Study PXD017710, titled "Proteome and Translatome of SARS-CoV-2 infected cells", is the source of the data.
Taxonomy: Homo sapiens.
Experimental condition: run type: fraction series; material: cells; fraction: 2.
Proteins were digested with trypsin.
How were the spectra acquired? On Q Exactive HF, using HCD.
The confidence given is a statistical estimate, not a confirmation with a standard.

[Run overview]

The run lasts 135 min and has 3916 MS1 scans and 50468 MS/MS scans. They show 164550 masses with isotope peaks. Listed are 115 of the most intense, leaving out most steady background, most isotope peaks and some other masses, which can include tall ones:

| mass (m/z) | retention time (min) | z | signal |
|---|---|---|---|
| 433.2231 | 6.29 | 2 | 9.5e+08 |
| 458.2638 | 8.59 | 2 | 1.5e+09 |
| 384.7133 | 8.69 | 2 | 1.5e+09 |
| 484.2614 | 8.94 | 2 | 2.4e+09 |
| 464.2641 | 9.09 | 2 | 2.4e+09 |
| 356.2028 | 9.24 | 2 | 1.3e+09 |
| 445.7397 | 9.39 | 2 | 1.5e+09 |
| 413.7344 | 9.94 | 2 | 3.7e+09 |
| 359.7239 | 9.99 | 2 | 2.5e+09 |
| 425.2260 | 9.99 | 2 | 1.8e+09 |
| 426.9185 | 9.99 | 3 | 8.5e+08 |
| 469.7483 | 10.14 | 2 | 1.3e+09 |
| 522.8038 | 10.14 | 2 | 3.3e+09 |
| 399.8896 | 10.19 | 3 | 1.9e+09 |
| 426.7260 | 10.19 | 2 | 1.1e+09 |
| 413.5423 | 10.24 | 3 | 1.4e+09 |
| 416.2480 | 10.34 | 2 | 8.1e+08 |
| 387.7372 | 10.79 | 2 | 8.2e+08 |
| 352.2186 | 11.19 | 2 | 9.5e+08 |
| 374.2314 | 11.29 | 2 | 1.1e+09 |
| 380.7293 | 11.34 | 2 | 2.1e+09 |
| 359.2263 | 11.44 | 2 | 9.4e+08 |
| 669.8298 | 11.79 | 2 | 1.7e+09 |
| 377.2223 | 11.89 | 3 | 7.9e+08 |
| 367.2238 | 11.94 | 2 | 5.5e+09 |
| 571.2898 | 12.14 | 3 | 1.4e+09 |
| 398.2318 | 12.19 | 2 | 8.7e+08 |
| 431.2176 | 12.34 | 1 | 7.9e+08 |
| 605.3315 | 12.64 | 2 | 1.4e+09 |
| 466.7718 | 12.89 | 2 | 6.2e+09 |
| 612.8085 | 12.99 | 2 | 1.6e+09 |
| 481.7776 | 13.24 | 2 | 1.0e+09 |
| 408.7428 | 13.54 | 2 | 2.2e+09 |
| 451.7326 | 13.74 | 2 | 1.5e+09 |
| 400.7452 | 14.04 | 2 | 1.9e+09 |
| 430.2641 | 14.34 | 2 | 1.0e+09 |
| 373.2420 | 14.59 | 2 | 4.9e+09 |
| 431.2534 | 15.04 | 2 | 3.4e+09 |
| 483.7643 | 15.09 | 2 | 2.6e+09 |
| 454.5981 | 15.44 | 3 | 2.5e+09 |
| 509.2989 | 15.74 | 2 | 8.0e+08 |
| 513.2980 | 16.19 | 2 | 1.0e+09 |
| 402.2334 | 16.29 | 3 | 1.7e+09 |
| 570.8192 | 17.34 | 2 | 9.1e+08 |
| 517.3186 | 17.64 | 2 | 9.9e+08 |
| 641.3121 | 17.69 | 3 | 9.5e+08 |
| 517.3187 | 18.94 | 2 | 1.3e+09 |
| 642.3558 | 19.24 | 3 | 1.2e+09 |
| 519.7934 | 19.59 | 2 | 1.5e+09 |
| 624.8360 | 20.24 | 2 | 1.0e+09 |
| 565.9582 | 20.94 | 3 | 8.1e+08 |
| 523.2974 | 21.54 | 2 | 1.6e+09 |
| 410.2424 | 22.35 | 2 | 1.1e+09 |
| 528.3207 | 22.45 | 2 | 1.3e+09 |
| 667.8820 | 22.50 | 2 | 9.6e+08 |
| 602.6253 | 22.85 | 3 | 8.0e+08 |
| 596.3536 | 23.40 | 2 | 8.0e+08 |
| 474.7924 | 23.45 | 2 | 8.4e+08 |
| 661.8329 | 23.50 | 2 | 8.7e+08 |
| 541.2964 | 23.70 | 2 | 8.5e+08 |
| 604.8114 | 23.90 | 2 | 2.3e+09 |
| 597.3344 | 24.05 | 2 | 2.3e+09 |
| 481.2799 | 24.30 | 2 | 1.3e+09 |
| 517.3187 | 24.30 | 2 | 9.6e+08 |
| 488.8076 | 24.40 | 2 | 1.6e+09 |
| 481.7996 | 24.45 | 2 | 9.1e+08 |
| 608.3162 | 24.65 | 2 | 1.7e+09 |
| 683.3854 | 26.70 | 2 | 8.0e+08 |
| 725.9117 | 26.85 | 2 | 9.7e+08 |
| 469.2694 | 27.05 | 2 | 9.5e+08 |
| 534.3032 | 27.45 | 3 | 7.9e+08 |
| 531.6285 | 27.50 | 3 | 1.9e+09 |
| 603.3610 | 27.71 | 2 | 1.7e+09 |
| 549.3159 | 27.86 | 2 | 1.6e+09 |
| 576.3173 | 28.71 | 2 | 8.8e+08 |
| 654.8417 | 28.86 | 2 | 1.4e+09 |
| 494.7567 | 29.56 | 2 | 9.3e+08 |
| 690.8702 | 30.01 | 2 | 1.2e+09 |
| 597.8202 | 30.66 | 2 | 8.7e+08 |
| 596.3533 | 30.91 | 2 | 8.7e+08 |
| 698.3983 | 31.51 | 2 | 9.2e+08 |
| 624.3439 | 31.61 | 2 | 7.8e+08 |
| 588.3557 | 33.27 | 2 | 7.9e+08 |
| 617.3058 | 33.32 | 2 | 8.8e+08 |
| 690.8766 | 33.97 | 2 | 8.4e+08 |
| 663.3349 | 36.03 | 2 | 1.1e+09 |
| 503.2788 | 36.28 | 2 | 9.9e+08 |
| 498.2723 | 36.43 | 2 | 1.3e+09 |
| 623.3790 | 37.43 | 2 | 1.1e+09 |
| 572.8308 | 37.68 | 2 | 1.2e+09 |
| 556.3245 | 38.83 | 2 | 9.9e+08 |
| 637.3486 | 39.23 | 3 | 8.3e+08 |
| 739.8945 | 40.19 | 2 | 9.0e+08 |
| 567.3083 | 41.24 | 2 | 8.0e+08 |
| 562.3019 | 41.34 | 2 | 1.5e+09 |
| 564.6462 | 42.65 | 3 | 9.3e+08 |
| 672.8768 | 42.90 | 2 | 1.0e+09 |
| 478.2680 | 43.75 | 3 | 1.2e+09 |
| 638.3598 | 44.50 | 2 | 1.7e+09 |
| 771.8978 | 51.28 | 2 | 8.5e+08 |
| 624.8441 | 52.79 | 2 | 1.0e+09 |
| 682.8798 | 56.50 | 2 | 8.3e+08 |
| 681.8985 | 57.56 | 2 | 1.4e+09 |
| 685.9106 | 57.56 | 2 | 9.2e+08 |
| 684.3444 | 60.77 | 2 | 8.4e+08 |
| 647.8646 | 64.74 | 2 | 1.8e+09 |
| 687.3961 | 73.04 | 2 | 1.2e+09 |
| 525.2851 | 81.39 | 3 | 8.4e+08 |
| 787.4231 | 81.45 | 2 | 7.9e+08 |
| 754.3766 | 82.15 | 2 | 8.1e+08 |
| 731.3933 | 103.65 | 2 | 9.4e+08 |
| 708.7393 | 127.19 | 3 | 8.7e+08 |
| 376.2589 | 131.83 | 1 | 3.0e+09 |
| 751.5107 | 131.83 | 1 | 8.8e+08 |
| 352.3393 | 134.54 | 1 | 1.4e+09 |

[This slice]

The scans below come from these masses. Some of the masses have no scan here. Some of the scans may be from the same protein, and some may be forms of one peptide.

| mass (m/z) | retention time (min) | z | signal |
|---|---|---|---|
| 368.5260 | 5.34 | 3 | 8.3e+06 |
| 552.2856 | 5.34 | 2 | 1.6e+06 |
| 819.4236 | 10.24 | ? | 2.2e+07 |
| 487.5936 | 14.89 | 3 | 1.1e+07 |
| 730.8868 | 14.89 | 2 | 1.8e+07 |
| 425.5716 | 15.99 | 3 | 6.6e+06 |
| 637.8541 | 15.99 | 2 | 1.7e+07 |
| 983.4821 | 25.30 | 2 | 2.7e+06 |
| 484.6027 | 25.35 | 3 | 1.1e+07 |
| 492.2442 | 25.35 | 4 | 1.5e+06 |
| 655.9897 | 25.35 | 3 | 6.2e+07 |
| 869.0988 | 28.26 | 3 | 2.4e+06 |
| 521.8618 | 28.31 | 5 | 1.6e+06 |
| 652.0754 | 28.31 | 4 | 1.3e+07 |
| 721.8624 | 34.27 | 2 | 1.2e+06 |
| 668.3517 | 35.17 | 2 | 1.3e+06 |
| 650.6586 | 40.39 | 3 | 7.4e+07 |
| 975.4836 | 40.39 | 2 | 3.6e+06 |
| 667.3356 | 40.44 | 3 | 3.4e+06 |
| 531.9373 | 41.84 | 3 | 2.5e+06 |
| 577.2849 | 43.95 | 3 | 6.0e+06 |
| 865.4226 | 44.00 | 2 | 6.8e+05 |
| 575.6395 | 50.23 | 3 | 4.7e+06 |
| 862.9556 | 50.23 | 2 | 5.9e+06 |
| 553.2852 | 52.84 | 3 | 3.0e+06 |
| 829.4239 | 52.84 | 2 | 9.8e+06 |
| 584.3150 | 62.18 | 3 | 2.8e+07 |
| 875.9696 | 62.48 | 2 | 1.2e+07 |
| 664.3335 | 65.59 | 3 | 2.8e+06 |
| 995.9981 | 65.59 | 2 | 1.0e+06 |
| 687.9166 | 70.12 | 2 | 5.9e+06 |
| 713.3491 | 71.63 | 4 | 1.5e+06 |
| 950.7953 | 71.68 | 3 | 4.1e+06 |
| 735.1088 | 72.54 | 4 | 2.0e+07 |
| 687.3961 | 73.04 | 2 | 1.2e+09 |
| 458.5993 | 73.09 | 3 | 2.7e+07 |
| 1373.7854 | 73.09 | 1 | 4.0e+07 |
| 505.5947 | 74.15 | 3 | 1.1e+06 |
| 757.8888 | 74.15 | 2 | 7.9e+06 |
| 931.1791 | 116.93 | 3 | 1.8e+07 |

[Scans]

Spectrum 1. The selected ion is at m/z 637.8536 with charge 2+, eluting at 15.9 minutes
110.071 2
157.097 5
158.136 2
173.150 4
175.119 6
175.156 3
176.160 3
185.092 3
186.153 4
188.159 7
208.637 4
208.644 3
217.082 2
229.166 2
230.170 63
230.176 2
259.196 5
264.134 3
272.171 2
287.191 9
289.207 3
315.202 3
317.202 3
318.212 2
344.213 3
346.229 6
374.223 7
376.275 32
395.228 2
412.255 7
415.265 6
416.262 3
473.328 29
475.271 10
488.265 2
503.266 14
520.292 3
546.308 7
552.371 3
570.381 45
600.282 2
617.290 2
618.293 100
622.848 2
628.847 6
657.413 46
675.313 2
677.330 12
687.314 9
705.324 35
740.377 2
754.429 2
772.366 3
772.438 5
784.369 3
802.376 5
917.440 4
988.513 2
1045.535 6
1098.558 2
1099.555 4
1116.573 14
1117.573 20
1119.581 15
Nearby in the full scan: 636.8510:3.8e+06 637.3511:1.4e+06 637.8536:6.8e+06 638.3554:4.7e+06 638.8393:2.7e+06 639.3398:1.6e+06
Match: [TMT6plex]-GSEDSPPK[TMT6plex], 0.99
Fragment ions:
157.097  internal SP-CO
185.092  internal SP
217.082  internal SE
230.170  tag ion
259.196  a1+
287.191  b1+
346.229  a2+
374.223  b2+
376.275  y1+
473.328  y2+
475.271  a3+
503.266  b3+
552.371  y3-H2O+
570.381  y3+
600.282  b4-H2O+
618.293  b4+
628.847  prec-H2O++
657.413  y4+
677.330  a5+
687.314  b5-H2O+
705.324  b5+
754.429  y5-H2O+
772.438  y5+
784.369  b6-H2O+
802.376  b6+
988.513  y7+

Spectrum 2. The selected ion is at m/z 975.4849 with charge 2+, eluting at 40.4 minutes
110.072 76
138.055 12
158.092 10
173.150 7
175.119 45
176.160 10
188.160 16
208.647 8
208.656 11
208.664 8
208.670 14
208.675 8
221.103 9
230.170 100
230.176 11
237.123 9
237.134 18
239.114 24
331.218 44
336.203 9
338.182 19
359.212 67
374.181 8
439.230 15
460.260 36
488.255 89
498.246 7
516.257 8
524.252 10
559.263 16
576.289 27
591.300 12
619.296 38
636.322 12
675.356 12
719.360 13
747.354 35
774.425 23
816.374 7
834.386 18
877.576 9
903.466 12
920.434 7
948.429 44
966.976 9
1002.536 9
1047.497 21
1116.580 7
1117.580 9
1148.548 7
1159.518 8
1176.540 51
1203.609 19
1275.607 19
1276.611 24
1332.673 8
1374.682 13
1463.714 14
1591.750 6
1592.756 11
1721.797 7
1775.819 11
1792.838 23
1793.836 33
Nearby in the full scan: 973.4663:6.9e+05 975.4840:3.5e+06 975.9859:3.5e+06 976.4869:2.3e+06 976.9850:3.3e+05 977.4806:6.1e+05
Match: [TMT6plex]-EEMQSNVEVVHTYR, 0.99
Fragment ions:
110.072  imm H
158.092  y1-NH3+
175.119  y1+
221.103  internal HT-H2O
230.170  tag ion
237.134  internal VH
239.114  internal HT
331.218  a1+
336.203  internal VVH
338.182  y2+
359.212  b1+
439.230  y3+
460.260  a2+
488.255  b2+
559.263  y4-NH3+
576.289  y4+
591.300  a3+
619.296  b3+
675.356  y5+
719.360  a4+
747.354  b4+
774.425  y6+
816.374  b5-H2O+
834.386  b5+
903.466  y7+
920.434  a6+
948.429  b6+
966.976  prec-NH3++
1002.536  y8+
1047.497  b7+
1116.580  y9+
1117.580  y9+ isotope
1148.548  a8+
1159.518  b8-NH3+
1176.540  b8+
1203.609  y10+
1275.607  b9+
1276.611  b9+ isotope
1374.682  b10+
1591.750  y13+
1592.756  y13+ isotope

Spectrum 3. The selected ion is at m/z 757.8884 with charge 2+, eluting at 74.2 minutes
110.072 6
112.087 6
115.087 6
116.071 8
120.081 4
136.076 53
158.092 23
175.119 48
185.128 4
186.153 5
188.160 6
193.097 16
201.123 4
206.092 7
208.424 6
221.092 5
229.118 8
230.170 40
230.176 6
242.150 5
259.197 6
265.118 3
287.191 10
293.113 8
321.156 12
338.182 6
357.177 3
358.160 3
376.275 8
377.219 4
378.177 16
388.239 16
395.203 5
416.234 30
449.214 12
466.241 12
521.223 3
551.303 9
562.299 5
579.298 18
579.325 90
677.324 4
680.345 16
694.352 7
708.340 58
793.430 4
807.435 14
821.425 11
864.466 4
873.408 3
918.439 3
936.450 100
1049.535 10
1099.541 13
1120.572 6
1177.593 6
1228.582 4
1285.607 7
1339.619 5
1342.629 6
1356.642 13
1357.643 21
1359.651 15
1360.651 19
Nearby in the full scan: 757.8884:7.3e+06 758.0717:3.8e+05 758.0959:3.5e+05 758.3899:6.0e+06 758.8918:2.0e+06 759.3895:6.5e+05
Match: [TMT6plex]-GEYEIDIAGYR, 0.99
Fragment ions:
112.087  imm R-NH3
136.076  imm Y
158.092  y1-NH3+
175.119  y1+
185.128  internal IA
193.097  internal GY-CO
201.123  internal ID-CO
221.092  internal GY
229.118  internal ID
230.170  tag ion
242.150  internal IAG
259.197  a1+
265.118  internal EY-CO
287.191  b1+
293.113  internal EY
321.156  y2-NH3+
338.182  y2+
357.177  internal DIAG
358.160  internal EID
378.177  y3-NH3+
388.239  a2+
395.203  y3+
416.234  b2+
449.214  y4-NH3+
466.241  y4+
521.223  internal YEID
551.303  a3+
562.299  y5-NH3+
579.298  b3+
579.325  y5+
677.324  y6-NH3+
680.345  a4+
694.352  y6+
708.340  b4+
793.430  a5+
807.435  y7+
821.425  b5+
918.439  b6-H2O+
936.450  b6+
1049.535  b7+
1099.541  y9+
1120.572  b8+
1177.593  b9+
1228.582  y10+

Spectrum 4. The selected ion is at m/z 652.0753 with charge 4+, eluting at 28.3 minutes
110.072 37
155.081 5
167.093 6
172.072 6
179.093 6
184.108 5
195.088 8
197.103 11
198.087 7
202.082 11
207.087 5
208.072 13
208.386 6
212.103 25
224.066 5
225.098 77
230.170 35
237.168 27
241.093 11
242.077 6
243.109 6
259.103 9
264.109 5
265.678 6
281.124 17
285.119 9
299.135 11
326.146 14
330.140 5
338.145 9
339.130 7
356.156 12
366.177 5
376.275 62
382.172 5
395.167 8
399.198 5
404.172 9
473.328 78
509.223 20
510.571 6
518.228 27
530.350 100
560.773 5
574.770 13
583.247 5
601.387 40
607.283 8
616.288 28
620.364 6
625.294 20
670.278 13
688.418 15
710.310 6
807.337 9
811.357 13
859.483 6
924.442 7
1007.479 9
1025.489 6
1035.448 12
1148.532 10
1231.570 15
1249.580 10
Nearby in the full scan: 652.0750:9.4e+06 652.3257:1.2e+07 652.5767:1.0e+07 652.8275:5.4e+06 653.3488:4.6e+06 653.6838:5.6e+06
Match: SHTSEGAHLDITPNSGAAGNSAGPK[TMT6plex], 0.99
Fragment ions:
110.072  imm H
155.081  internal GP
172.072  internal GN
184.108  internal PN-CO
197.103  a2+
198.087  b4-H2O++
202.082  internal NS
207.087  b2-H2O+
212.103  internal PN
225.098  b2+
230.170  tag ion
237.168  y2++
241.093  internal NSG-H2O
243.109  internal AGN
259.103  internal NSG
265.678  y3++
281.124  internal PNS-H2O
299.135  internal PNS
326.146  b3+
330.140  internal NSGA
356.156  internal PNSG
366.177  internal HLD
376.275  y1+
395.167  b4-H2O+
404.172  b8++
473.328  y2+
509.223  b10-H2O++
518.228  b10++
530.350  y3+
574.770  b11++
601.387  y4+
616.288  b12-H2O++
625.294  b12++
670.278  b7+
688.418  y5+
807.337  b8+
859.483  y7+
1035.448  b10+
1148.532  b11+
1231.570  b12-H2O+
1249.580  b12+

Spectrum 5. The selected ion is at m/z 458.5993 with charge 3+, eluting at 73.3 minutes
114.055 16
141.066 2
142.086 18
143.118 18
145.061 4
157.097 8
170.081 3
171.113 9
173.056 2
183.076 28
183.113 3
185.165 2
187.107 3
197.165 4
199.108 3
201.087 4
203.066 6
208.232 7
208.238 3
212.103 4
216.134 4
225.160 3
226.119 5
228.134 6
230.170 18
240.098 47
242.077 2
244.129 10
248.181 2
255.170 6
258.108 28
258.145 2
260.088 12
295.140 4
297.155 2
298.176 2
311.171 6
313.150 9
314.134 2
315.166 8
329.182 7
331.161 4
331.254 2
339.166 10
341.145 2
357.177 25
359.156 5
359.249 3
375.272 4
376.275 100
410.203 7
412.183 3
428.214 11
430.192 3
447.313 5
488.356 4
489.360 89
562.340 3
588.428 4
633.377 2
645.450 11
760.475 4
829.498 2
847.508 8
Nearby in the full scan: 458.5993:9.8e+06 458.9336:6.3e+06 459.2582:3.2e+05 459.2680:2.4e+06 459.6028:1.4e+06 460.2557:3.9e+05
Match: [Acetyl]-ASGVAVSDGVIK[TMT6plex], 0.99
Fragment ions:
114.055  b1+
143.118  internal VA-CO
145.061  internal SG
157.097  internal GV
171.113  internal VA
173.056  internal DG
183.076  b2-H2O+
187.107  internal VS
201.087  b2+
203.066  internal SD
226.119  internal SGV-H2O
228.134  internal GVA
230.170  tag ion
240.098  b3-H2O+
242.077  internal SDG-H2O
244.129  internal SGV
258.108  b3+
258.145  internal AVS
260.088  internal SDG
315.166  internal SGVA
329.182  a4+
339.166  b4-H2O+
357.177  b4+
359.156  internal VSDG
359.249  y1-NH3+
376.275  y1+
410.203  b5-H2O+
428.214  b5+
489.360  y2+
588.428  y3+
645.450  y4+
760.475  y5+
829.498  y6-H2O+
847.508  y6+

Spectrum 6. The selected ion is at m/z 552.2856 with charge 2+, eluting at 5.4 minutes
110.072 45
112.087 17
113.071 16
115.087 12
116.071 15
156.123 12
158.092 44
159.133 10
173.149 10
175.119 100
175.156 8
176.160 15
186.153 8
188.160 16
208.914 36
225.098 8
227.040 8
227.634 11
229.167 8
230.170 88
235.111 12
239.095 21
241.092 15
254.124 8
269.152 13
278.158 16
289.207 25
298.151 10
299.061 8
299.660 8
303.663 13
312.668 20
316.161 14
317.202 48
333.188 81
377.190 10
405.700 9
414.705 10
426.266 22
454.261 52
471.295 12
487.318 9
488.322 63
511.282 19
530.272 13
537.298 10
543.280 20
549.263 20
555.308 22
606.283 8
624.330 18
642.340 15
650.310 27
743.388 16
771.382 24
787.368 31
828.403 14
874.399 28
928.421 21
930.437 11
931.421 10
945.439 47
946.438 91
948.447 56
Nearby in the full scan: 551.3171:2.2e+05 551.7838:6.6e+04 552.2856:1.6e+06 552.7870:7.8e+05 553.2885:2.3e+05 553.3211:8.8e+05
Match: [TMT6plex]-SHTSEGTR, 0.99
Fragment ions:
110.072  imm H
112.087  imm R-NH3
158.092  y1-NH3+
175.119  y1+
230.170  tag ion
289.207  a1+
312.668  b4-H2O++
316.161  y3-NH3+
317.202  b1+
333.188  y3+
377.190  b5-H2O++
405.700  b6-H2O++
414.705  b6++
426.266  a2+
454.261  b2+
537.298  b3-H2O+
543.280  prec-H2O++
549.263  y5+
555.308  b3+
624.330  b4-H2O+
642.340  b4+
650.310  y6+
743.388  a5+
771.382  b5+
787.368  y7+
828.403  b6+

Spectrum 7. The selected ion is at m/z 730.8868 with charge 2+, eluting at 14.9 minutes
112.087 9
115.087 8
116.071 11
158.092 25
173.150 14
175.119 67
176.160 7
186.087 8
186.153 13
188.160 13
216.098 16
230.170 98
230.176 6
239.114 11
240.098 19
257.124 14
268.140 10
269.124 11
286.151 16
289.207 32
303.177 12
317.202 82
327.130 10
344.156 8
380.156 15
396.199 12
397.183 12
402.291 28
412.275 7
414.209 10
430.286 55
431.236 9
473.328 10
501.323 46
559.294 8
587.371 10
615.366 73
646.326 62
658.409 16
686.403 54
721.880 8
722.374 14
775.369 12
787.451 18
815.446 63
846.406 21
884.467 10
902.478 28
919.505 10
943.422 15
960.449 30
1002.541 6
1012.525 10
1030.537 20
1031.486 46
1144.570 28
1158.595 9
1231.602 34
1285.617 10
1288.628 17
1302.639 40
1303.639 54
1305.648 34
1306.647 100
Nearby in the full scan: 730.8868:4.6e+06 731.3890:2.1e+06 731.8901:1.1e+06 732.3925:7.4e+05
Match: [TMT6plex]-SLANAESQQQR, 0.99
Fragment ions:
112.087  imm R-NH3
158.092  y1-NH3+
175.119  y1+
186.087  internal AN
216.098  internal SQ
230.170  tag ion
257.124  internal QQ
286.151  y2-NH3+
289.207  a1+
303.177  y2+
317.202  b1+
344.156  internal SQQ
402.291  a2+
412.275  b2-H2O+
414.209  y3-NH3+
430.286  b2+
431.236  y3+
473.328  a3+
501.323  b3+
559.294  y4+
587.371  a4+
615.366  b4+
646.326  y5+
658.409  a5+
686.403  b5+
721.880  prec-H2O++
722.374  prec-NH3++
775.369  y6+
787.451  a6+
815.446  b6+
846.406  y7+
884.467  b7-H2O+
902.478  b7+
943.422  y8-NH3+
960.449  y8+
1002.541  a8+
1012.525  b8-H2O+
1030.537  b8+
1031.486  y9+
1144.570  y10+
1158.595  b9+

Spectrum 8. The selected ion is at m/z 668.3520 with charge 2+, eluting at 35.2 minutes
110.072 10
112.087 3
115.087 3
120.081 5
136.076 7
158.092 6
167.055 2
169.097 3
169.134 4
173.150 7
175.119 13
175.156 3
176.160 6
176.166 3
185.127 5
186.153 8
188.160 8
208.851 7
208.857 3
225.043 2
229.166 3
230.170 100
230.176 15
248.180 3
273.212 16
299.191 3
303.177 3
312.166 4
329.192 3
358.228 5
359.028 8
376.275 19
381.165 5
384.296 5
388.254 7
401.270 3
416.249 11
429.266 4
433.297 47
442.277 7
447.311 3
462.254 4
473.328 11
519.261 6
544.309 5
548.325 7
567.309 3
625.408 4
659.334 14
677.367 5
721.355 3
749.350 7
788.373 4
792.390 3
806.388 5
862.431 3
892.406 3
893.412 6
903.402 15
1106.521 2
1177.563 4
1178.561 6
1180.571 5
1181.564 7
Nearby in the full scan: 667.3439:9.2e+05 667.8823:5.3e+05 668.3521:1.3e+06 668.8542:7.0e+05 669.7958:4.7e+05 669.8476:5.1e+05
Match: [TMT6plex]-WQDEDGK[TMT6plex], 0.99
Fragment ions:
230.170  tag ion
376.275  y1+
388.254  a1+
416.249  b1+
433.297  y2+
544.309  b2+
548.325  y3+
659.334  b3+
677.367  y4+
788.373  b4+
792.390  y5+
903.402  b5+

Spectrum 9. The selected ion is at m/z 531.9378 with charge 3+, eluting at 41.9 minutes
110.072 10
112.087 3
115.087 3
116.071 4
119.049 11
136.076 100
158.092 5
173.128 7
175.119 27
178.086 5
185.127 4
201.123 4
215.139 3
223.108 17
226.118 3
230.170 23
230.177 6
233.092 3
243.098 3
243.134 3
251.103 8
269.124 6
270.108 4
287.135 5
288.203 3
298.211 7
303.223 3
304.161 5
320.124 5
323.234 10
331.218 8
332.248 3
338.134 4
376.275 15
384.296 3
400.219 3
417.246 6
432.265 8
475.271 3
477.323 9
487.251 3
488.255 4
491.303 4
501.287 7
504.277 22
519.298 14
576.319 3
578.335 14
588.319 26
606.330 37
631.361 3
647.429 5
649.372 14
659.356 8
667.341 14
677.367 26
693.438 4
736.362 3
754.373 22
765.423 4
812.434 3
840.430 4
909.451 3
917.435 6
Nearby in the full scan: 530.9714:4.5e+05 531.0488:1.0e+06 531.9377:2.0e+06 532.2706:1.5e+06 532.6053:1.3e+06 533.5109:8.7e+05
Match: [TMT6plex]-TTSSAYSYSLER, 0.99
Fragment ions:
112.087  imm R-NH3
136.076  imm Y
158.092  y1-NH3+
173.128  internal SL-CO
175.119  y1+
201.123  internal SL
215.139  internal LE-CO
223.108  internal YS-CO
230.170  tag ion
233.092  internal YS-H2O
243.134  internal LE
251.103  internal YS
287.135  y2-NH3+
303.223  a1+
304.161  y2+
320.124  internal SYS-H2O
331.218  b1+
338.134  internal SYS
400.219  y3-NH3+
417.246  y3+
432.265  b2+
487.251  y4-NH3+
491.303  a3+
501.287  b3-H2O+
504.277  y4+
519.298  b3+
578.335  a4+
588.319  b4-H2O+
606.330  b4+
649.372  a5+
659.356  b5-H2O+
667.341  y5+
677.367  b5+
736.362  y6-H2O+
754.373  y6+
812.434  a6+
840.430  b6+
909.451  b7-H2O+
917.435  y7+

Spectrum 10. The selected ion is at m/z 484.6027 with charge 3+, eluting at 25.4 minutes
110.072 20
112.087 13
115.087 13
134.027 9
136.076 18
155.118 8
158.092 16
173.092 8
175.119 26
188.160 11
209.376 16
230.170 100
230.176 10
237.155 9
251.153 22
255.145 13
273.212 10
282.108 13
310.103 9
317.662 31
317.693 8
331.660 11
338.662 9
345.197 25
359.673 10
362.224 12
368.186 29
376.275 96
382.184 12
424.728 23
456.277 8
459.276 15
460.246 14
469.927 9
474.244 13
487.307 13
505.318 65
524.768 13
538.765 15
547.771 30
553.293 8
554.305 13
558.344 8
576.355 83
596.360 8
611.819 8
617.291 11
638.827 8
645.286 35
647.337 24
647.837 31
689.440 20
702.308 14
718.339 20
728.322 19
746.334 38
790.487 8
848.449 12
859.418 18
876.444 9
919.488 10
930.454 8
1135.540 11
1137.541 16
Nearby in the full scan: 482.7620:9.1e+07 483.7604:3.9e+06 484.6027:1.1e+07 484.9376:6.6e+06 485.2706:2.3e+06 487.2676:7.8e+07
Match: [TMT6plex]-DR[Deamidated]C[Carbamidomethyl]TLAEK[TMT6plex], 0.45
Fragment ions:
230.170  tag ion
331.660  b3++
345.197  b1+
376.275  y1+
382.184  b4++
474.244  b6++
487.307  y2-H2O+
505.318  y2+
538.765  b7++
554.305  y7++
558.344  y3-H2O+
576.355  y3+
645.286  b3-NH3+
689.440  y4+
746.334  b4-NH3+
790.487  y5+
848.449  a5+
859.418  b5-NH3+
876.444  b5+
930.454  b6-NH3+

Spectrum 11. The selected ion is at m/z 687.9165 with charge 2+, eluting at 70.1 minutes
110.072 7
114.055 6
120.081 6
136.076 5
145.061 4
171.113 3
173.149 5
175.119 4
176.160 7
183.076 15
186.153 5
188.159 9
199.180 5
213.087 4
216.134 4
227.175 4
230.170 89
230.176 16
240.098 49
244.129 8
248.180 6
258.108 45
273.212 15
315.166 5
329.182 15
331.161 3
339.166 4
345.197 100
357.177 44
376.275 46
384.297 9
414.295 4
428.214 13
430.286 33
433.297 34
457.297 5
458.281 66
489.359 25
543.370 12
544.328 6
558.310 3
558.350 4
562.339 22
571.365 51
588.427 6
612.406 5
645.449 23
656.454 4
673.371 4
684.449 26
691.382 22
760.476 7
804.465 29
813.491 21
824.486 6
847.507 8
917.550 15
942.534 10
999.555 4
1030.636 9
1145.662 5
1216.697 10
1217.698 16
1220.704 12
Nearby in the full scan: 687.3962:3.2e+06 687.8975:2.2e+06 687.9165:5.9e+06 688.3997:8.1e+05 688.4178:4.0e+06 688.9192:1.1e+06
Match: [TMT6plex]-N[Deamidated]IILEEGK[TMT6plex], 0.99
Fragment ions:
199.180  internal II-CO
227.175  internal II
230.170  tag ion
345.197  b1+
376.275  y1+
430.286  a2+
433.297  y2+
458.281  b2+
543.370  a3+
544.328  y3-H2O+
562.339  y3+
571.365  b3+
656.454  a4+
673.371  y4-H2O+
684.449  b4+
691.382  y4+
804.465  y5+
813.491  b5+
917.550  y6+
942.534  b6+
999.555  b7+
1030.636  y7+

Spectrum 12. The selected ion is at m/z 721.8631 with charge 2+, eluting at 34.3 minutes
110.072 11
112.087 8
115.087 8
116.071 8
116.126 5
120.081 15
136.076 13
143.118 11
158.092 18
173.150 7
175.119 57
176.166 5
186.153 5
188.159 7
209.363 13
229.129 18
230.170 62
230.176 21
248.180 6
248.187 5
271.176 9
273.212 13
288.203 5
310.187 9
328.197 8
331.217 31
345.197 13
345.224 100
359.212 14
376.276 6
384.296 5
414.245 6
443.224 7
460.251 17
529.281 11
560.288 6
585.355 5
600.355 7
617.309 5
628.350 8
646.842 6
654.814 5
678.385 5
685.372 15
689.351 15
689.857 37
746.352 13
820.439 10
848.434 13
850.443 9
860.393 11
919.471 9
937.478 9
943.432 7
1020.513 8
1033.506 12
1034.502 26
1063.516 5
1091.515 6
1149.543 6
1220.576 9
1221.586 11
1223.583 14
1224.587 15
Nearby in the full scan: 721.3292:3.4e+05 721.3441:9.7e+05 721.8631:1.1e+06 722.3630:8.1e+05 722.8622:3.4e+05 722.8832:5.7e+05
Match: [TMT6plex]-EM[Oxidation]SVGYAN[Deamidated]GIR, 0.99
Fragment ions:
112.087  imm R-NH3
136.076  imm Y
158.092  y1-NH3+
175.119  y1+
230.170  tag ion
271.176  y2-NH3+
288.203  y2+
328.197  y3-NH3+
331.217  a1+
345.224  y3+
359.212  b1+
443.224  y4-NH3+
460.251  y4+
529.281  b3-CH4SO+
628.350  b4-CH4SO+
685.372  b5-CH4SO+
689.857  prec-CH4SO++
848.434  b6-CH4SO+
850.443  y8+
919.471  y9-H2O+
937.478  y9+
1020.513  y10-CH4SO+
1034.502  b8-CH4SO+
1091.515  b9-CH4SO+

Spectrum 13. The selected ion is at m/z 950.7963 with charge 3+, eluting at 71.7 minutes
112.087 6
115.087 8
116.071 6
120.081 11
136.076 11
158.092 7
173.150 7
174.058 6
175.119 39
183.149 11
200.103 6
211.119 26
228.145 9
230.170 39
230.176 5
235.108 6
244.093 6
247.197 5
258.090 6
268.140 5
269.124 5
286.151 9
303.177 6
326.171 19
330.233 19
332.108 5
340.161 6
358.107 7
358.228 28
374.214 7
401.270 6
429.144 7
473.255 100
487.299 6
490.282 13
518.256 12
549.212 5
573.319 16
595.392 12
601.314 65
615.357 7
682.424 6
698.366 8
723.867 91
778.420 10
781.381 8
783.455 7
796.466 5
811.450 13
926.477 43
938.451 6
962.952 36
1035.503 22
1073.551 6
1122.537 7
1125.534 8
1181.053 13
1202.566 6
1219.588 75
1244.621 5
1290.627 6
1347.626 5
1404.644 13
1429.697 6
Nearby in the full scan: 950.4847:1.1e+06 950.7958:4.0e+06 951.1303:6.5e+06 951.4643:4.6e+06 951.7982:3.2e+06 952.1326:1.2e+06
Match: [TMT6plex]-QDQPIDFSEDARPSPC[Carbamidomethyl]YQLAQR, 0.99
Fragment ions:
112.087  imm R-NH3
120.081  imm F
136.076  imm Y
158.092  y1-NH3+
175.119  y1+
200.103  internal AQ
228.145  internal AR
230.170  tag ion
235.108  internal FS
244.093  internal DQ
258.090  internal PC[Carbamidomethyl]
286.151  y2-NH3+
303.177  y2+
326.171  internal PID
330.233  a1+
332.108  internal SED
358.228  b1+
374.214  y3+
473.255  b2+
487.299  y4+
518.256  y8++
549.212  internal PC[Carbamidomethyl]YQ
573.319  a3+
601.314  b3+
615.357  y5+
698.366  b4+
723.867  y12++
778.420  y6+
781.381  y13++
783.455  a5+
811.450  b5+
926.477  b6+
938.451  y7+
962.952  y16++
1035.503  y8+
1073.551  b7+
1122.537  y9+
1125.534  y19++
1181.053  y20-NH3++
1202.566  y10-NH3+
1219.588  y10+
1404.644  b10+
1429.697  y12-NH3+

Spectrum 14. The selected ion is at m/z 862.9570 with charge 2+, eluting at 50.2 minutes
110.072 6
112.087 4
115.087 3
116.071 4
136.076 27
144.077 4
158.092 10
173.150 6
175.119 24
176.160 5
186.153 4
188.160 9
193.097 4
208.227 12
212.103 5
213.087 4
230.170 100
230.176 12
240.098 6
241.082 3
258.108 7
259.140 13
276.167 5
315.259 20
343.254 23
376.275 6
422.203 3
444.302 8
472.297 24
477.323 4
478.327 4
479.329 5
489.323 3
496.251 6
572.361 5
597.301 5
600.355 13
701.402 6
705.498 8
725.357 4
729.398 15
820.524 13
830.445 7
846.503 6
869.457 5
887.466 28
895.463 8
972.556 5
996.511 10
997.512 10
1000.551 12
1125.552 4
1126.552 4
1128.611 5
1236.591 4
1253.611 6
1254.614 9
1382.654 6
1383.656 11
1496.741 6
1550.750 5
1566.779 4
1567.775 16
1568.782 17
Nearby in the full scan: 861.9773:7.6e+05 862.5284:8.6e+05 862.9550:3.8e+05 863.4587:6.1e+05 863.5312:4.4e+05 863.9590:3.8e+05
Match: [TMT6plex]-LEQETGIQTGYTR, 0.99
Fragment ions:
112.087  imm R-NH3
136.076  imm Y
158.092  y1-NH3+
175.119  y1+
230.170  tag ion
240.098  internal EQ-H2O
258.108  internal EQ
259.140  y2-NH3+
276.167  y2+
315.259  a1+
343.254  b1+
422.203  y3-NH3+
444.302  a2+
472.297  b2+
496.251  y4+
572.361  a3+
597.301  y5+
600.355  b3+
701.402  a4+
725.357  y6+
729.398  b4+
830.445  b5+
869.457  b6-H2O+
887.466  b6+
895.463  y8+
972.556  a7+
996.511  y9+
997.512  y9+ isotope
1000.551  b7+
1125.552  y10+
1126.552  y10+ isotope
1128.611  b8+
1236.591  y11-NH3+
1253.611  y11+
1254.614  y11+ isotope
1382.654  y12+
1383.656  y12+ isotope

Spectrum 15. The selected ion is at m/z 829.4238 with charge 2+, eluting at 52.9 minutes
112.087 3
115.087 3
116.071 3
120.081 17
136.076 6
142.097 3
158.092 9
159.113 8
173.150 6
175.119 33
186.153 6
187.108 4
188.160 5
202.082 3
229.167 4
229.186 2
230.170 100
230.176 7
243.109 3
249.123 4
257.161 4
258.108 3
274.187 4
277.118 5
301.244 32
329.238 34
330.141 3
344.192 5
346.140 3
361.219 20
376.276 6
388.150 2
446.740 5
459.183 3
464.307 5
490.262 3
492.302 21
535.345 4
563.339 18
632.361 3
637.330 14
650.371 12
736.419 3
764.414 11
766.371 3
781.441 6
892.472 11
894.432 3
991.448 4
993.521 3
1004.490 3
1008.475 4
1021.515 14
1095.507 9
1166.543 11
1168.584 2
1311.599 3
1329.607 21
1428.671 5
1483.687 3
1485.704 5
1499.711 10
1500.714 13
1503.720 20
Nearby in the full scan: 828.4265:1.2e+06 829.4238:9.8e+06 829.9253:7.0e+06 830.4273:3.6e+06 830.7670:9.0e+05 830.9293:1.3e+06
Match: [TMT6plex]-VYASNQEFESVR, 0.99
Fragment ions:
112.087  imm R-NH3
120.081  imm F
136.076  imm Y
158.092  y1-NH3+
159.113  internal SV-CO
175.119  y1+
187.108  internal SV
202.082  internal SN
230.170  tag ion
243.109  internal NQ
249.123  internal EF-CO
257.161  y2-NH3+
258.108  internal QE
274.187  y2+
277.118  internal EF
301.244  a1+
329.238  b1+
330.141  internal SNQ
344.192  y3-NH3+
361.219  y3+
459.183  internal SNQE
464.307  a2+
490.262  y4+
492.302  b2+
535.345  a3+
563.339  b3+
632.361  b4-H2O+
637.330  y5+
650.371  b4+
736.419  a5+
764.414  b5+
766.371  y6+
892.472  b6+
894.432  y7+
991.448  y8-NH3+
993.521  a7+
1004.490  b7-NH3+
1008.475  y8+
1021.515  b7+
1095.507  y9+
1166.543  y10+
1168.584  b8+
1311.599  y11-H2O+
1329.607  y11+

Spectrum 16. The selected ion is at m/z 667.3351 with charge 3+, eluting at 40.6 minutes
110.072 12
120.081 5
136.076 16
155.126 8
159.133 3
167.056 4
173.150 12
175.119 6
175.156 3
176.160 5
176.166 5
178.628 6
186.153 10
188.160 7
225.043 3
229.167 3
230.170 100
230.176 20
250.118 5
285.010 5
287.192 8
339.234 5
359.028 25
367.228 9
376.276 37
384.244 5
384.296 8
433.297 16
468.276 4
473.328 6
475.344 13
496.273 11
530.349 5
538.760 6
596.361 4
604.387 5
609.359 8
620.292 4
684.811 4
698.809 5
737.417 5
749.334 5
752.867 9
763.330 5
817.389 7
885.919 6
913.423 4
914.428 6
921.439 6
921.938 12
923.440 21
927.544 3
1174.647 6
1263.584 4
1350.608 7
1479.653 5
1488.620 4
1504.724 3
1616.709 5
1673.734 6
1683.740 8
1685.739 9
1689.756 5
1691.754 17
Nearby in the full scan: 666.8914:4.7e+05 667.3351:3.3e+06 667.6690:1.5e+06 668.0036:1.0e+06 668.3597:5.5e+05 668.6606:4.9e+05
Match: [TMT6plex]-HELQANC[Carbamidomethyl]YEEVK[TMT6plex] with a sodium ion in place of a proton (+21.982 Da); the site is not settled, 0.90
Fragment ions:
110.072  imm H
136.076  imm Y
230.170  tag ion
339.234  a1+
367.228  b1+
376.276  y1+
468.276  a2+
475.344  y2+
496.273  b2+
604.387  y3+
609.359  b3+
698.809  b9++
737.417  b4+
752.867  y10++
763.330  b10++
817.389  y11++
1263.584  y8+
1504.724  y10+

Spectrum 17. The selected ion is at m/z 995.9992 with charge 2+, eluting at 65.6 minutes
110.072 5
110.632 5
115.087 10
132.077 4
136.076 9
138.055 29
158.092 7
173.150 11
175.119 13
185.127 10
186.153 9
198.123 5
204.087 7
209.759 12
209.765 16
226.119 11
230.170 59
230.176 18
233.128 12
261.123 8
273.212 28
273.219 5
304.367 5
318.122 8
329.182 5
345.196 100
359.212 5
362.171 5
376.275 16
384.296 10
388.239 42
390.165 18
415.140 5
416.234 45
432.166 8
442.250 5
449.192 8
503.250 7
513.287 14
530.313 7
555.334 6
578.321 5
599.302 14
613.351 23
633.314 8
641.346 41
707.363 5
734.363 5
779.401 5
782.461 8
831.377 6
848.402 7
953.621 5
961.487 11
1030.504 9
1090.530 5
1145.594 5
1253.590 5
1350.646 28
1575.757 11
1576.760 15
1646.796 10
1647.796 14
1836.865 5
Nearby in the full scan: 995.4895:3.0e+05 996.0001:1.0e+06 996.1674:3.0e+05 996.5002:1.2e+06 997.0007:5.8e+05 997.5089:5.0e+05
Match: [TMT6plex]-DAPQPYELNTAINC[Carbamidomethyl]R, 0.99
Fragment ions:
136.076  imm Y
158.092  y1-NH3+
175.119  y1+
185.127  internal AI
198.123  internal PQ-CO
226.119  internal PQ
230.170  tag ion
233.128  internal PY-CO
261.123  internal PY
318.122  y2-NH3+
329.182  internal LNT
345.196  b1+
388.239  a2+
390.165  internal PYE
416.234  b2+
432.166  y3-NH3+
449.192  y3+
503.250  internal PYEL
513.287  b3+
613.351  a4+
633.314  y5+
641.346  b4+
734.363  y6+
831.377  y7-NH3+
848.402  y7+
961.487  y8+
1030.504  b7+
1090.530  y9+
1253.590  y10+
1350.646  y11+
1575.757  y13+
1576.760  y13+ isotope
1646.796  y14+
1647.796  y14+ isotope

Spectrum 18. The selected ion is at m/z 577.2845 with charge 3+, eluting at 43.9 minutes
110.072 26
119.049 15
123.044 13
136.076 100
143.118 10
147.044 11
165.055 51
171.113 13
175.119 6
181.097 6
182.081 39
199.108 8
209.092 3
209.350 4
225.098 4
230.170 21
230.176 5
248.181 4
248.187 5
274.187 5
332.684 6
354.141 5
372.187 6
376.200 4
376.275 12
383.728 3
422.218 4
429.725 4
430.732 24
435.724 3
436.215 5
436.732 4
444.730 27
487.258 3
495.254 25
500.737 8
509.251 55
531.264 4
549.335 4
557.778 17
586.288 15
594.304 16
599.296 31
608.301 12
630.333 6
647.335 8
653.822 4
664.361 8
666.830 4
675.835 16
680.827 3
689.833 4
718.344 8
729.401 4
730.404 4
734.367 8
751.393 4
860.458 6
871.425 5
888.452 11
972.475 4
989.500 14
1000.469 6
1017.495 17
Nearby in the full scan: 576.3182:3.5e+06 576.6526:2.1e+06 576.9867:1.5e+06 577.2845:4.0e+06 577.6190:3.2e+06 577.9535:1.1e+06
Match: [TMT6plex]-YRDSHEPTYGIY, 0.99
Fragment ions:
110.072  imm H
136.076  imm Y
143.118  internal GI-CO
171.113  internal GI
181.097  internal PT-H2O
182.081  y1+
199.108  internal PT
225.098  internal SH
230.170  tag ion
332.684  b3++
354.141  internal SHE
376.200  b4++
435.724  b5-H2O++
436.215  b5-NH3++
444.730  b5++
500.737  b6-NH3++
509.251  b6++
549.335  b2+
557.778  b7++
599.296  b8-H2O++
608.301  b8++
647.335  b3-NH3+
664.361  b3+
680.827  b9-H2O++
689.833  b9++
718.344  b10++
734.367  b4-NH3+
751.393  b4+
860.458  a5+
871.425  b5-NH3+
888.452  b5+
989.500  a6+
1000.469  b6-NH3+
1017.495  b6+

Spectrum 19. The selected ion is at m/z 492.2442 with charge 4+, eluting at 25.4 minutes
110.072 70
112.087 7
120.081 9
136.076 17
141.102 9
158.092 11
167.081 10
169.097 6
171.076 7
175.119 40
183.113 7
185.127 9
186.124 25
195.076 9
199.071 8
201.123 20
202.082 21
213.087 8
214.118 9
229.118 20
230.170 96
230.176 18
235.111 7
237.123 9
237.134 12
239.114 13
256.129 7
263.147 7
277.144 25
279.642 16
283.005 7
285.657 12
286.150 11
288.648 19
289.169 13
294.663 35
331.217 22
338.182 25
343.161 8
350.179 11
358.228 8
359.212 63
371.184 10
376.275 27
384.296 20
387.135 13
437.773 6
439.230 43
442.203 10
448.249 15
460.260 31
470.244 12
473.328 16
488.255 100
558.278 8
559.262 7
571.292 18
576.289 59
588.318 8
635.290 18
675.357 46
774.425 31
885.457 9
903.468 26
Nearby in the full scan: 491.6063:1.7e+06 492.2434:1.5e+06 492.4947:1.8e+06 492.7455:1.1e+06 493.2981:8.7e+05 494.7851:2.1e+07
Relative to scan 2, this peptide measures about 15.99 Da heavier. Recurring here: that scan's b2+, y1+, y2+, y3+, y4+, y5+, y6+ and y7+. Shifted by that mass: scan 2's b3+ to 635.290.
Match: [TMT6plex]-EEM[Oxidation]QSNVEVVHTYR, 0.99
Fragment ions:
110.072  imm H
112.087  imm R-NH3
136.076  imm Y
158.092  y1-NH3+
175.119  y1+
186.124  internal NV-CO
201.123  internal VE-CO
202.082  internal SN
214.118  internal NV
229.118  internal VE
230.170  tag ion
237.134  internal VH
239.114  internal HT
279.642  y4-H2O++
288.648  y4++
331.217  a1+
338.182  y2+
343.161  internal NVE
359.212  b1+
439.230  y3+
460.260  a2+
470.244  b2-H2O+
488.255  b2+
558.278  y4-H2O+
559.262  y4-NH3+
571.292  b3-CH4SO+
576.289  y4+
635.290  b3+
675.357  y5+
774.425  y6+
885.457  y7-H2O+
903.468  y7+

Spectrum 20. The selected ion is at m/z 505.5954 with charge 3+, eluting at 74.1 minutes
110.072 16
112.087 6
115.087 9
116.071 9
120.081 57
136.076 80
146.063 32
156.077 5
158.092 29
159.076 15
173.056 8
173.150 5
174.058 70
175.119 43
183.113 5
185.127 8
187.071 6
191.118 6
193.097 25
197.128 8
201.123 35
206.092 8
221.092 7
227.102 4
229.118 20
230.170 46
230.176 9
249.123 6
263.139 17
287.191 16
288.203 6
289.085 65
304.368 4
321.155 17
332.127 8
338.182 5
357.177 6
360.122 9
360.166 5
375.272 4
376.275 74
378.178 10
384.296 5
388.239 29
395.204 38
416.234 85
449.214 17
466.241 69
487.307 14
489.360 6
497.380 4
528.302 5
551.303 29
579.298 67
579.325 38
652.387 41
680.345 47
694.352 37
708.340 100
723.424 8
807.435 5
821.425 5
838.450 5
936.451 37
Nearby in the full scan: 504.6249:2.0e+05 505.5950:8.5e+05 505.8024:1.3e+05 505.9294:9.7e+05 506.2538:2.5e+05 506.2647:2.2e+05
Same neutral mass as scan 3, at another charge and at about the same time. The peaks in common include scan 3's b6+, y1+, y2+, y3+, y4+, y5+, y6+ and y7+.
Match: [TMT6plex]-GEYEIDIAGYR, 0.99
Fragment ions:
112.087  imm R-NH3
136.076  imm Y
158.092  y1-NH3+
175.119  y1+
185.127  internal IA
193.097  internal GY-CO
201.123  internal ID-CO
221.092  internal GY
229.118  internal ID
230.170  tag ion
287.191  b1+
321.155  y2-NH3+
338.182  y2+
357.177  internal DIAG
378.178  y3-NH3+
388.239  a2+
395.204  y3+
416.234  b2+
449.214  y4-NH3+
466.241  y4+
551.303  a3+
579.298  b3+
579.325  y5+
680.345  a4+
694.352  y6+
708.340  b4+
807.435  y7+
821.425  b5+
936.451  b6+

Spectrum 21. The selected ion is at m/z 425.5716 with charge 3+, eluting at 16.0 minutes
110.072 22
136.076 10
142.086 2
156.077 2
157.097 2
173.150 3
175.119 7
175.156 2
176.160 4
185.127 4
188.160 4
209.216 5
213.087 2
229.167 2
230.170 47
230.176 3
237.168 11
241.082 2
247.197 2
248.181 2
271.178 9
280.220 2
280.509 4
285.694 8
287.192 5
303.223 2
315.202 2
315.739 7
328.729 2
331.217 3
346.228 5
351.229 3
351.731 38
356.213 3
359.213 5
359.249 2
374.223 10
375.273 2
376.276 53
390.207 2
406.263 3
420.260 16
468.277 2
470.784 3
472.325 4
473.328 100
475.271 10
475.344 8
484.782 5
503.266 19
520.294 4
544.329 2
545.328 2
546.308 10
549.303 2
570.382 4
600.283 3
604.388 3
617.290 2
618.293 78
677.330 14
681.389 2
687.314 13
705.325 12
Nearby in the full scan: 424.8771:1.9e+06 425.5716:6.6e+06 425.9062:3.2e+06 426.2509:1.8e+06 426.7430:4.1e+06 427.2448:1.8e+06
The same neutral mass as scan 1, at another charge and at about the same time. The peaks in common include scan 1's b1+, b2+, b3+, b4+, b5+, y1+, y2+ and y3+.
Match: [TMT6plex]-GSEDSPPK[TMT6plex], 0.99
Fragment ions:
230.170  tag ion
237.168  y2++
285.694  y3++
287.192  b1+
346.228  a2+
356.213  b2-H2O+
359.249  y1-NH3+
374.223  b2+
376.276  y1+
473.328  y2+
475.271  a3+
503.266  b3+
570.382  y3+
600.283  b4-H2O+
618.293  b4+
677.330  a5+
687.314  b5-H2O+
705.325  b5+

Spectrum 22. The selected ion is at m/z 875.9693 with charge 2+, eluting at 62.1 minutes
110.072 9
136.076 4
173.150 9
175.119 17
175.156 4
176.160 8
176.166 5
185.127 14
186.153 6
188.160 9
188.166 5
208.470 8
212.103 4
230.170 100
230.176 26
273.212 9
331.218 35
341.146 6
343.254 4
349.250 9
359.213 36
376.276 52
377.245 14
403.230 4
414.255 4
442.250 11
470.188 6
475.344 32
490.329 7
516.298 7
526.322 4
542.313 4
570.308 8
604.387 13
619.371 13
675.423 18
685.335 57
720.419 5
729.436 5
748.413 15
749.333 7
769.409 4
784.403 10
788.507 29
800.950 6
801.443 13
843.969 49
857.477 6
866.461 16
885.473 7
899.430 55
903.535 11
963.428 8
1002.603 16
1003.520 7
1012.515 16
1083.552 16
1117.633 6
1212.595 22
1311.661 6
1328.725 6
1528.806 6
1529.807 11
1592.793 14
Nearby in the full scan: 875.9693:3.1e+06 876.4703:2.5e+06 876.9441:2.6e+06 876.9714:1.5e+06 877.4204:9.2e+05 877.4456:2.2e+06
Match: [TMT6plex]-EM[Oxidation]QDVDLAEVK[TMT6plex], 0.99
Fragment ions:
230.170  tag ion
331.218  a1+
359.213  b1+
376.276  y1+
442.250  b2-CH4SO+
475.344  y2+
570.308  b3-CH4SO+
604.387  y3+
675.423  y4+
685.335  b4-CH4SO+
749.333  b4+
784.403  b5-CH4SO+
788.507  y5+
843.969  prec-CH4SO++
899.430  b6-CH4SO+
903.535  y6+
963.428  b6+
1002.603  y7+
1012.515  b7-CH4SO+
1083.552  b8-CH4SO+
1117.633  y8+
1212.595  b9-CH4SO+
1311.661  b10-CH4SO+
1328.725  y10-CH4SO+

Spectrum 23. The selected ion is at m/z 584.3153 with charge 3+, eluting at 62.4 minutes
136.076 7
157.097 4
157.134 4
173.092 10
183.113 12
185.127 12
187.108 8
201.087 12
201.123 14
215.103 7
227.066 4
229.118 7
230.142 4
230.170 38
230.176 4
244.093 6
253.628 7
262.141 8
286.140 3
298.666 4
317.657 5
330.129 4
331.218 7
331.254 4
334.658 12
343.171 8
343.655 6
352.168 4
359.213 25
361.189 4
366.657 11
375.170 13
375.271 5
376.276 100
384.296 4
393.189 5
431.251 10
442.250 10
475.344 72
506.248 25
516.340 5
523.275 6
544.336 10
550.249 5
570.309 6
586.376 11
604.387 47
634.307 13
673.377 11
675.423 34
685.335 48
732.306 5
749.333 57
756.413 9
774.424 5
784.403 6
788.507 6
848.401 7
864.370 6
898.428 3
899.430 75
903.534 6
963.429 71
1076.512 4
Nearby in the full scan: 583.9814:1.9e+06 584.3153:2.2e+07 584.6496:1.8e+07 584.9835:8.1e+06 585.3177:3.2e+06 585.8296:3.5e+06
Same neutral mass as scan 22, in a different charge state and at about the same time. The peaks in common include scan 22's b4+, b6+, y1+, y2+, y3+, y4+, y5+ and y6+.
Match: [TMT6plex]-EM[Oxidation]QDVDLAEVK[TMT6plex], 0.99
Fragment ions:
157.134  internal LA-CO
173.092  internal AE-CO
185.127  internal LA
187.108  internal DV-CO
201.087  internal AE
201.123  internal DL-CO
215.103  internal DV
229.118  internal DL
230.170  tag ion
244.093  internal QD
330.129  internal DVD
331.218  a1+
359.213  b1+
376.276  y1+
442.250  b2-CH4SO+
475.344  y2+
506.248  b2+
570.309  b3-CH4SO+
586.376  y3-H2O+
604.387  y3+
634.307  b3+
675.423  y4+
685.335  b4-CH4SO+
732.306  b4-NH3+
749.333  b4+
784.403  b5-CH4SO+
788.507  y5+
848.401  b5+
899.430  b6-CH4SO+
903.534  y6+
963.429  b6+
1076.512  b7+

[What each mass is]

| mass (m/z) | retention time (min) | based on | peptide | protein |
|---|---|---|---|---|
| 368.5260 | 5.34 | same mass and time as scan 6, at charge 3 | [TMT6plex]-SHTSEGTR | NDRG1 |
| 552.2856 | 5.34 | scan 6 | [TMT6plex]-SHTSEGTR | NDRG1 |
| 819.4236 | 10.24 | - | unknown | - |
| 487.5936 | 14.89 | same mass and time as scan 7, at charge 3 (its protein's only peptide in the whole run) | [TMT6plex]-SLANAESQQQR | GPN1 (rests on one peptide) |
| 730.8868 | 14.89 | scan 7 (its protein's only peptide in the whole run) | [TMT6plex]-SLANAESQQQR | GPN1 (rests on one peptide) |
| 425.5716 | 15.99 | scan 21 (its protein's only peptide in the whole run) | [TMT6plex]-GSEDSPPK[TMT6plex] | PTDSS1 (rests on one peptide) |
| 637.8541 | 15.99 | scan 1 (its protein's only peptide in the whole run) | [TMT6plex]-GSEDSPPK[TMT6plex] | PTDSS1 (rests on one peptide) |
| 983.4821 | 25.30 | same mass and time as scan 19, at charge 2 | [TMT6plex]-EEM[Oxidation]QSNVEVVHTYR | NDRG1 |
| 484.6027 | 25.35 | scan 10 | [TMT6plex]-DR[Deamidated]C[Carbamidomethyl]TLAEK[TMT6plex] (only a guess) | CFL1, if the peptide is right |
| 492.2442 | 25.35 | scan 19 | [TMT6plex]-EEM[Oxidation]QSNVEVVHTYR | NDRG1 |
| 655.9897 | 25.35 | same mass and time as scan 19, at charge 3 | [TMT6plex]-EEM[Oxidation]QSNVEVVHTYR | NDRG1 |
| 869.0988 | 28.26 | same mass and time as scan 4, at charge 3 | SHTSEGAHLDITPNSGAAGNSAGPK[TMT6plex] | NDRG1 |
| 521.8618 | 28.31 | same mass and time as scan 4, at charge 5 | SHTSEGAHLDITPNSGAAGNSAGPK[TMT6plex] | NDRG1 |
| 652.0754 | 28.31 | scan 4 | SHTSEGAHLDITPNSGAAGNSAGPK[TMT6plex] | NDRG1 |
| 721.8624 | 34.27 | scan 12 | [TMT6plex]-EM[Oxidation]SVGYAN[Deamidated]GIR | PDPR |
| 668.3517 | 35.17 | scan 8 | [TMT6plex]-WQDEDGK[TMT6plex] | RPL3 |
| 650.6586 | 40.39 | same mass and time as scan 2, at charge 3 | [TMT6plex]-EEMQSNVEVVHTYR | NDRG1 |
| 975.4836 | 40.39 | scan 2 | [TMT6plex]-EEMQSNVEVVHTYR | NDRG1 |
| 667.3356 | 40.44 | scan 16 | [TMT6plex]-HELQANC[Carbamidomethyl]YEEVK[TMT6plex] with a sodium ion in place of a proton (+21.982 Da) (unlocalised) | CFL1 |
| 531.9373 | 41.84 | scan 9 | [TMT6plex]-TTSSAYSYSLER | PDPR |
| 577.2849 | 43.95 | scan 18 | [TMT6plex]-YRDSHEPTYGIY | MRPL38 |
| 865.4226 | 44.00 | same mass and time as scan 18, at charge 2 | [TMT6plex]-YRDSHEPTYGIY | MRPL38 |
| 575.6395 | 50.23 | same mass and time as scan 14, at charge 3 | [TMT6plex]-LEQETGIQTGYTR | PDPR |
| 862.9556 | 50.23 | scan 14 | [TMT6plex]-LEQETGIQTGYTR | PDPR |
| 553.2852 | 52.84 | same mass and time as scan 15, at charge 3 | [TMT6plex]-VYASNQEFESVR | USP47 |
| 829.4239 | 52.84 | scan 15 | [TMT6plex]-VYASNQEFESVR | USP47 |
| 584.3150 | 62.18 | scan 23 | [TMT6plex]-EM[Oxidation]QDVDLAEVK[TMT6plex] | NDRG1 |
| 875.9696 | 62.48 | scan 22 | [TMT6plex]-EM[Oxidation]QDVDLAEVK[TMT6plex] | NDRG1 |
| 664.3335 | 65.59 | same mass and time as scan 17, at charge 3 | [TMT6plex]-DAPQPYELNTAINC[Carbamidomethyl]R | MEPCE |
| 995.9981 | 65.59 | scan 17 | [TMT6plex]-DAPQPYELNTAINC[Carbamidomethyl]R | MEPCE |
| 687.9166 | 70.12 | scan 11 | [TMT6plex]-N[Deamidated]IILEEGK[TMT6plex] | CFL1 |
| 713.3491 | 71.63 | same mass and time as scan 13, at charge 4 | [TMT6plex]-QDQPIDFSEDARPSPC[Carbamidomethyl]YQLAQR | MRPL38 |
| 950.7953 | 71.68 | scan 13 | [TMT6plex]-QDQPIDFSEDARPSPC[Carbamidomethyl]YQLAQR | MRPL38 |
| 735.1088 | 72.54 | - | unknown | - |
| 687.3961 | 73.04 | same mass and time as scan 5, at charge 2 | [Acetyl]-ASGVAVSDGVIK[TMT6plex] | CFL1 |
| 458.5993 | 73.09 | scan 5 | [Acetyl]-ASGVAVSDGVIK[TMT6plex] | CFL1 |
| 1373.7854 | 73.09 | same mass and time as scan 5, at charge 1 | [Acetyl]-ASGVAVSDGVIK[TMT6plex] | CFL1 |
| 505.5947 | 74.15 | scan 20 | [TMT6plex]-GEYEIDIAGYR | PDPR |
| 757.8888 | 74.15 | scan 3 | [TMT6plex]-GEYEIDIAGYR | PDPR |
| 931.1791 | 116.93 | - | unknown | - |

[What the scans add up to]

- Scans 2, 4, 6, 19, 22 and 23: 4 peptides of Protein NDRG1 (NDRG1, Q92597). These scans cover residues 4-14, 199-212, 344-351 and 364-388 of its 394 residues.
- Scans 3, 9, 12, 14 and 20: 4 peptides of Pyruvate dehydrogenase phosphatase regulatory subunit, mitochondrial (PDPR, Q8NCN5). These scans cover residues 112-124, 655-665, 799-810 and 838-848 of its 879 residues.
- Scans 5, 11 and 16: 3 peptides of Cofilin-1 (CFL1, P23528). These scans cover residues 2-13, 46-53 and 133-144 of its 166 residues. Scan 10 may belong here too.
- Scans 13 and 18: 2 peptides of Large ribosomal subunit protein mL38 (MRPL38, Q96DV4). These scans cover residues 275-296 and 369-380 of its 380 residues.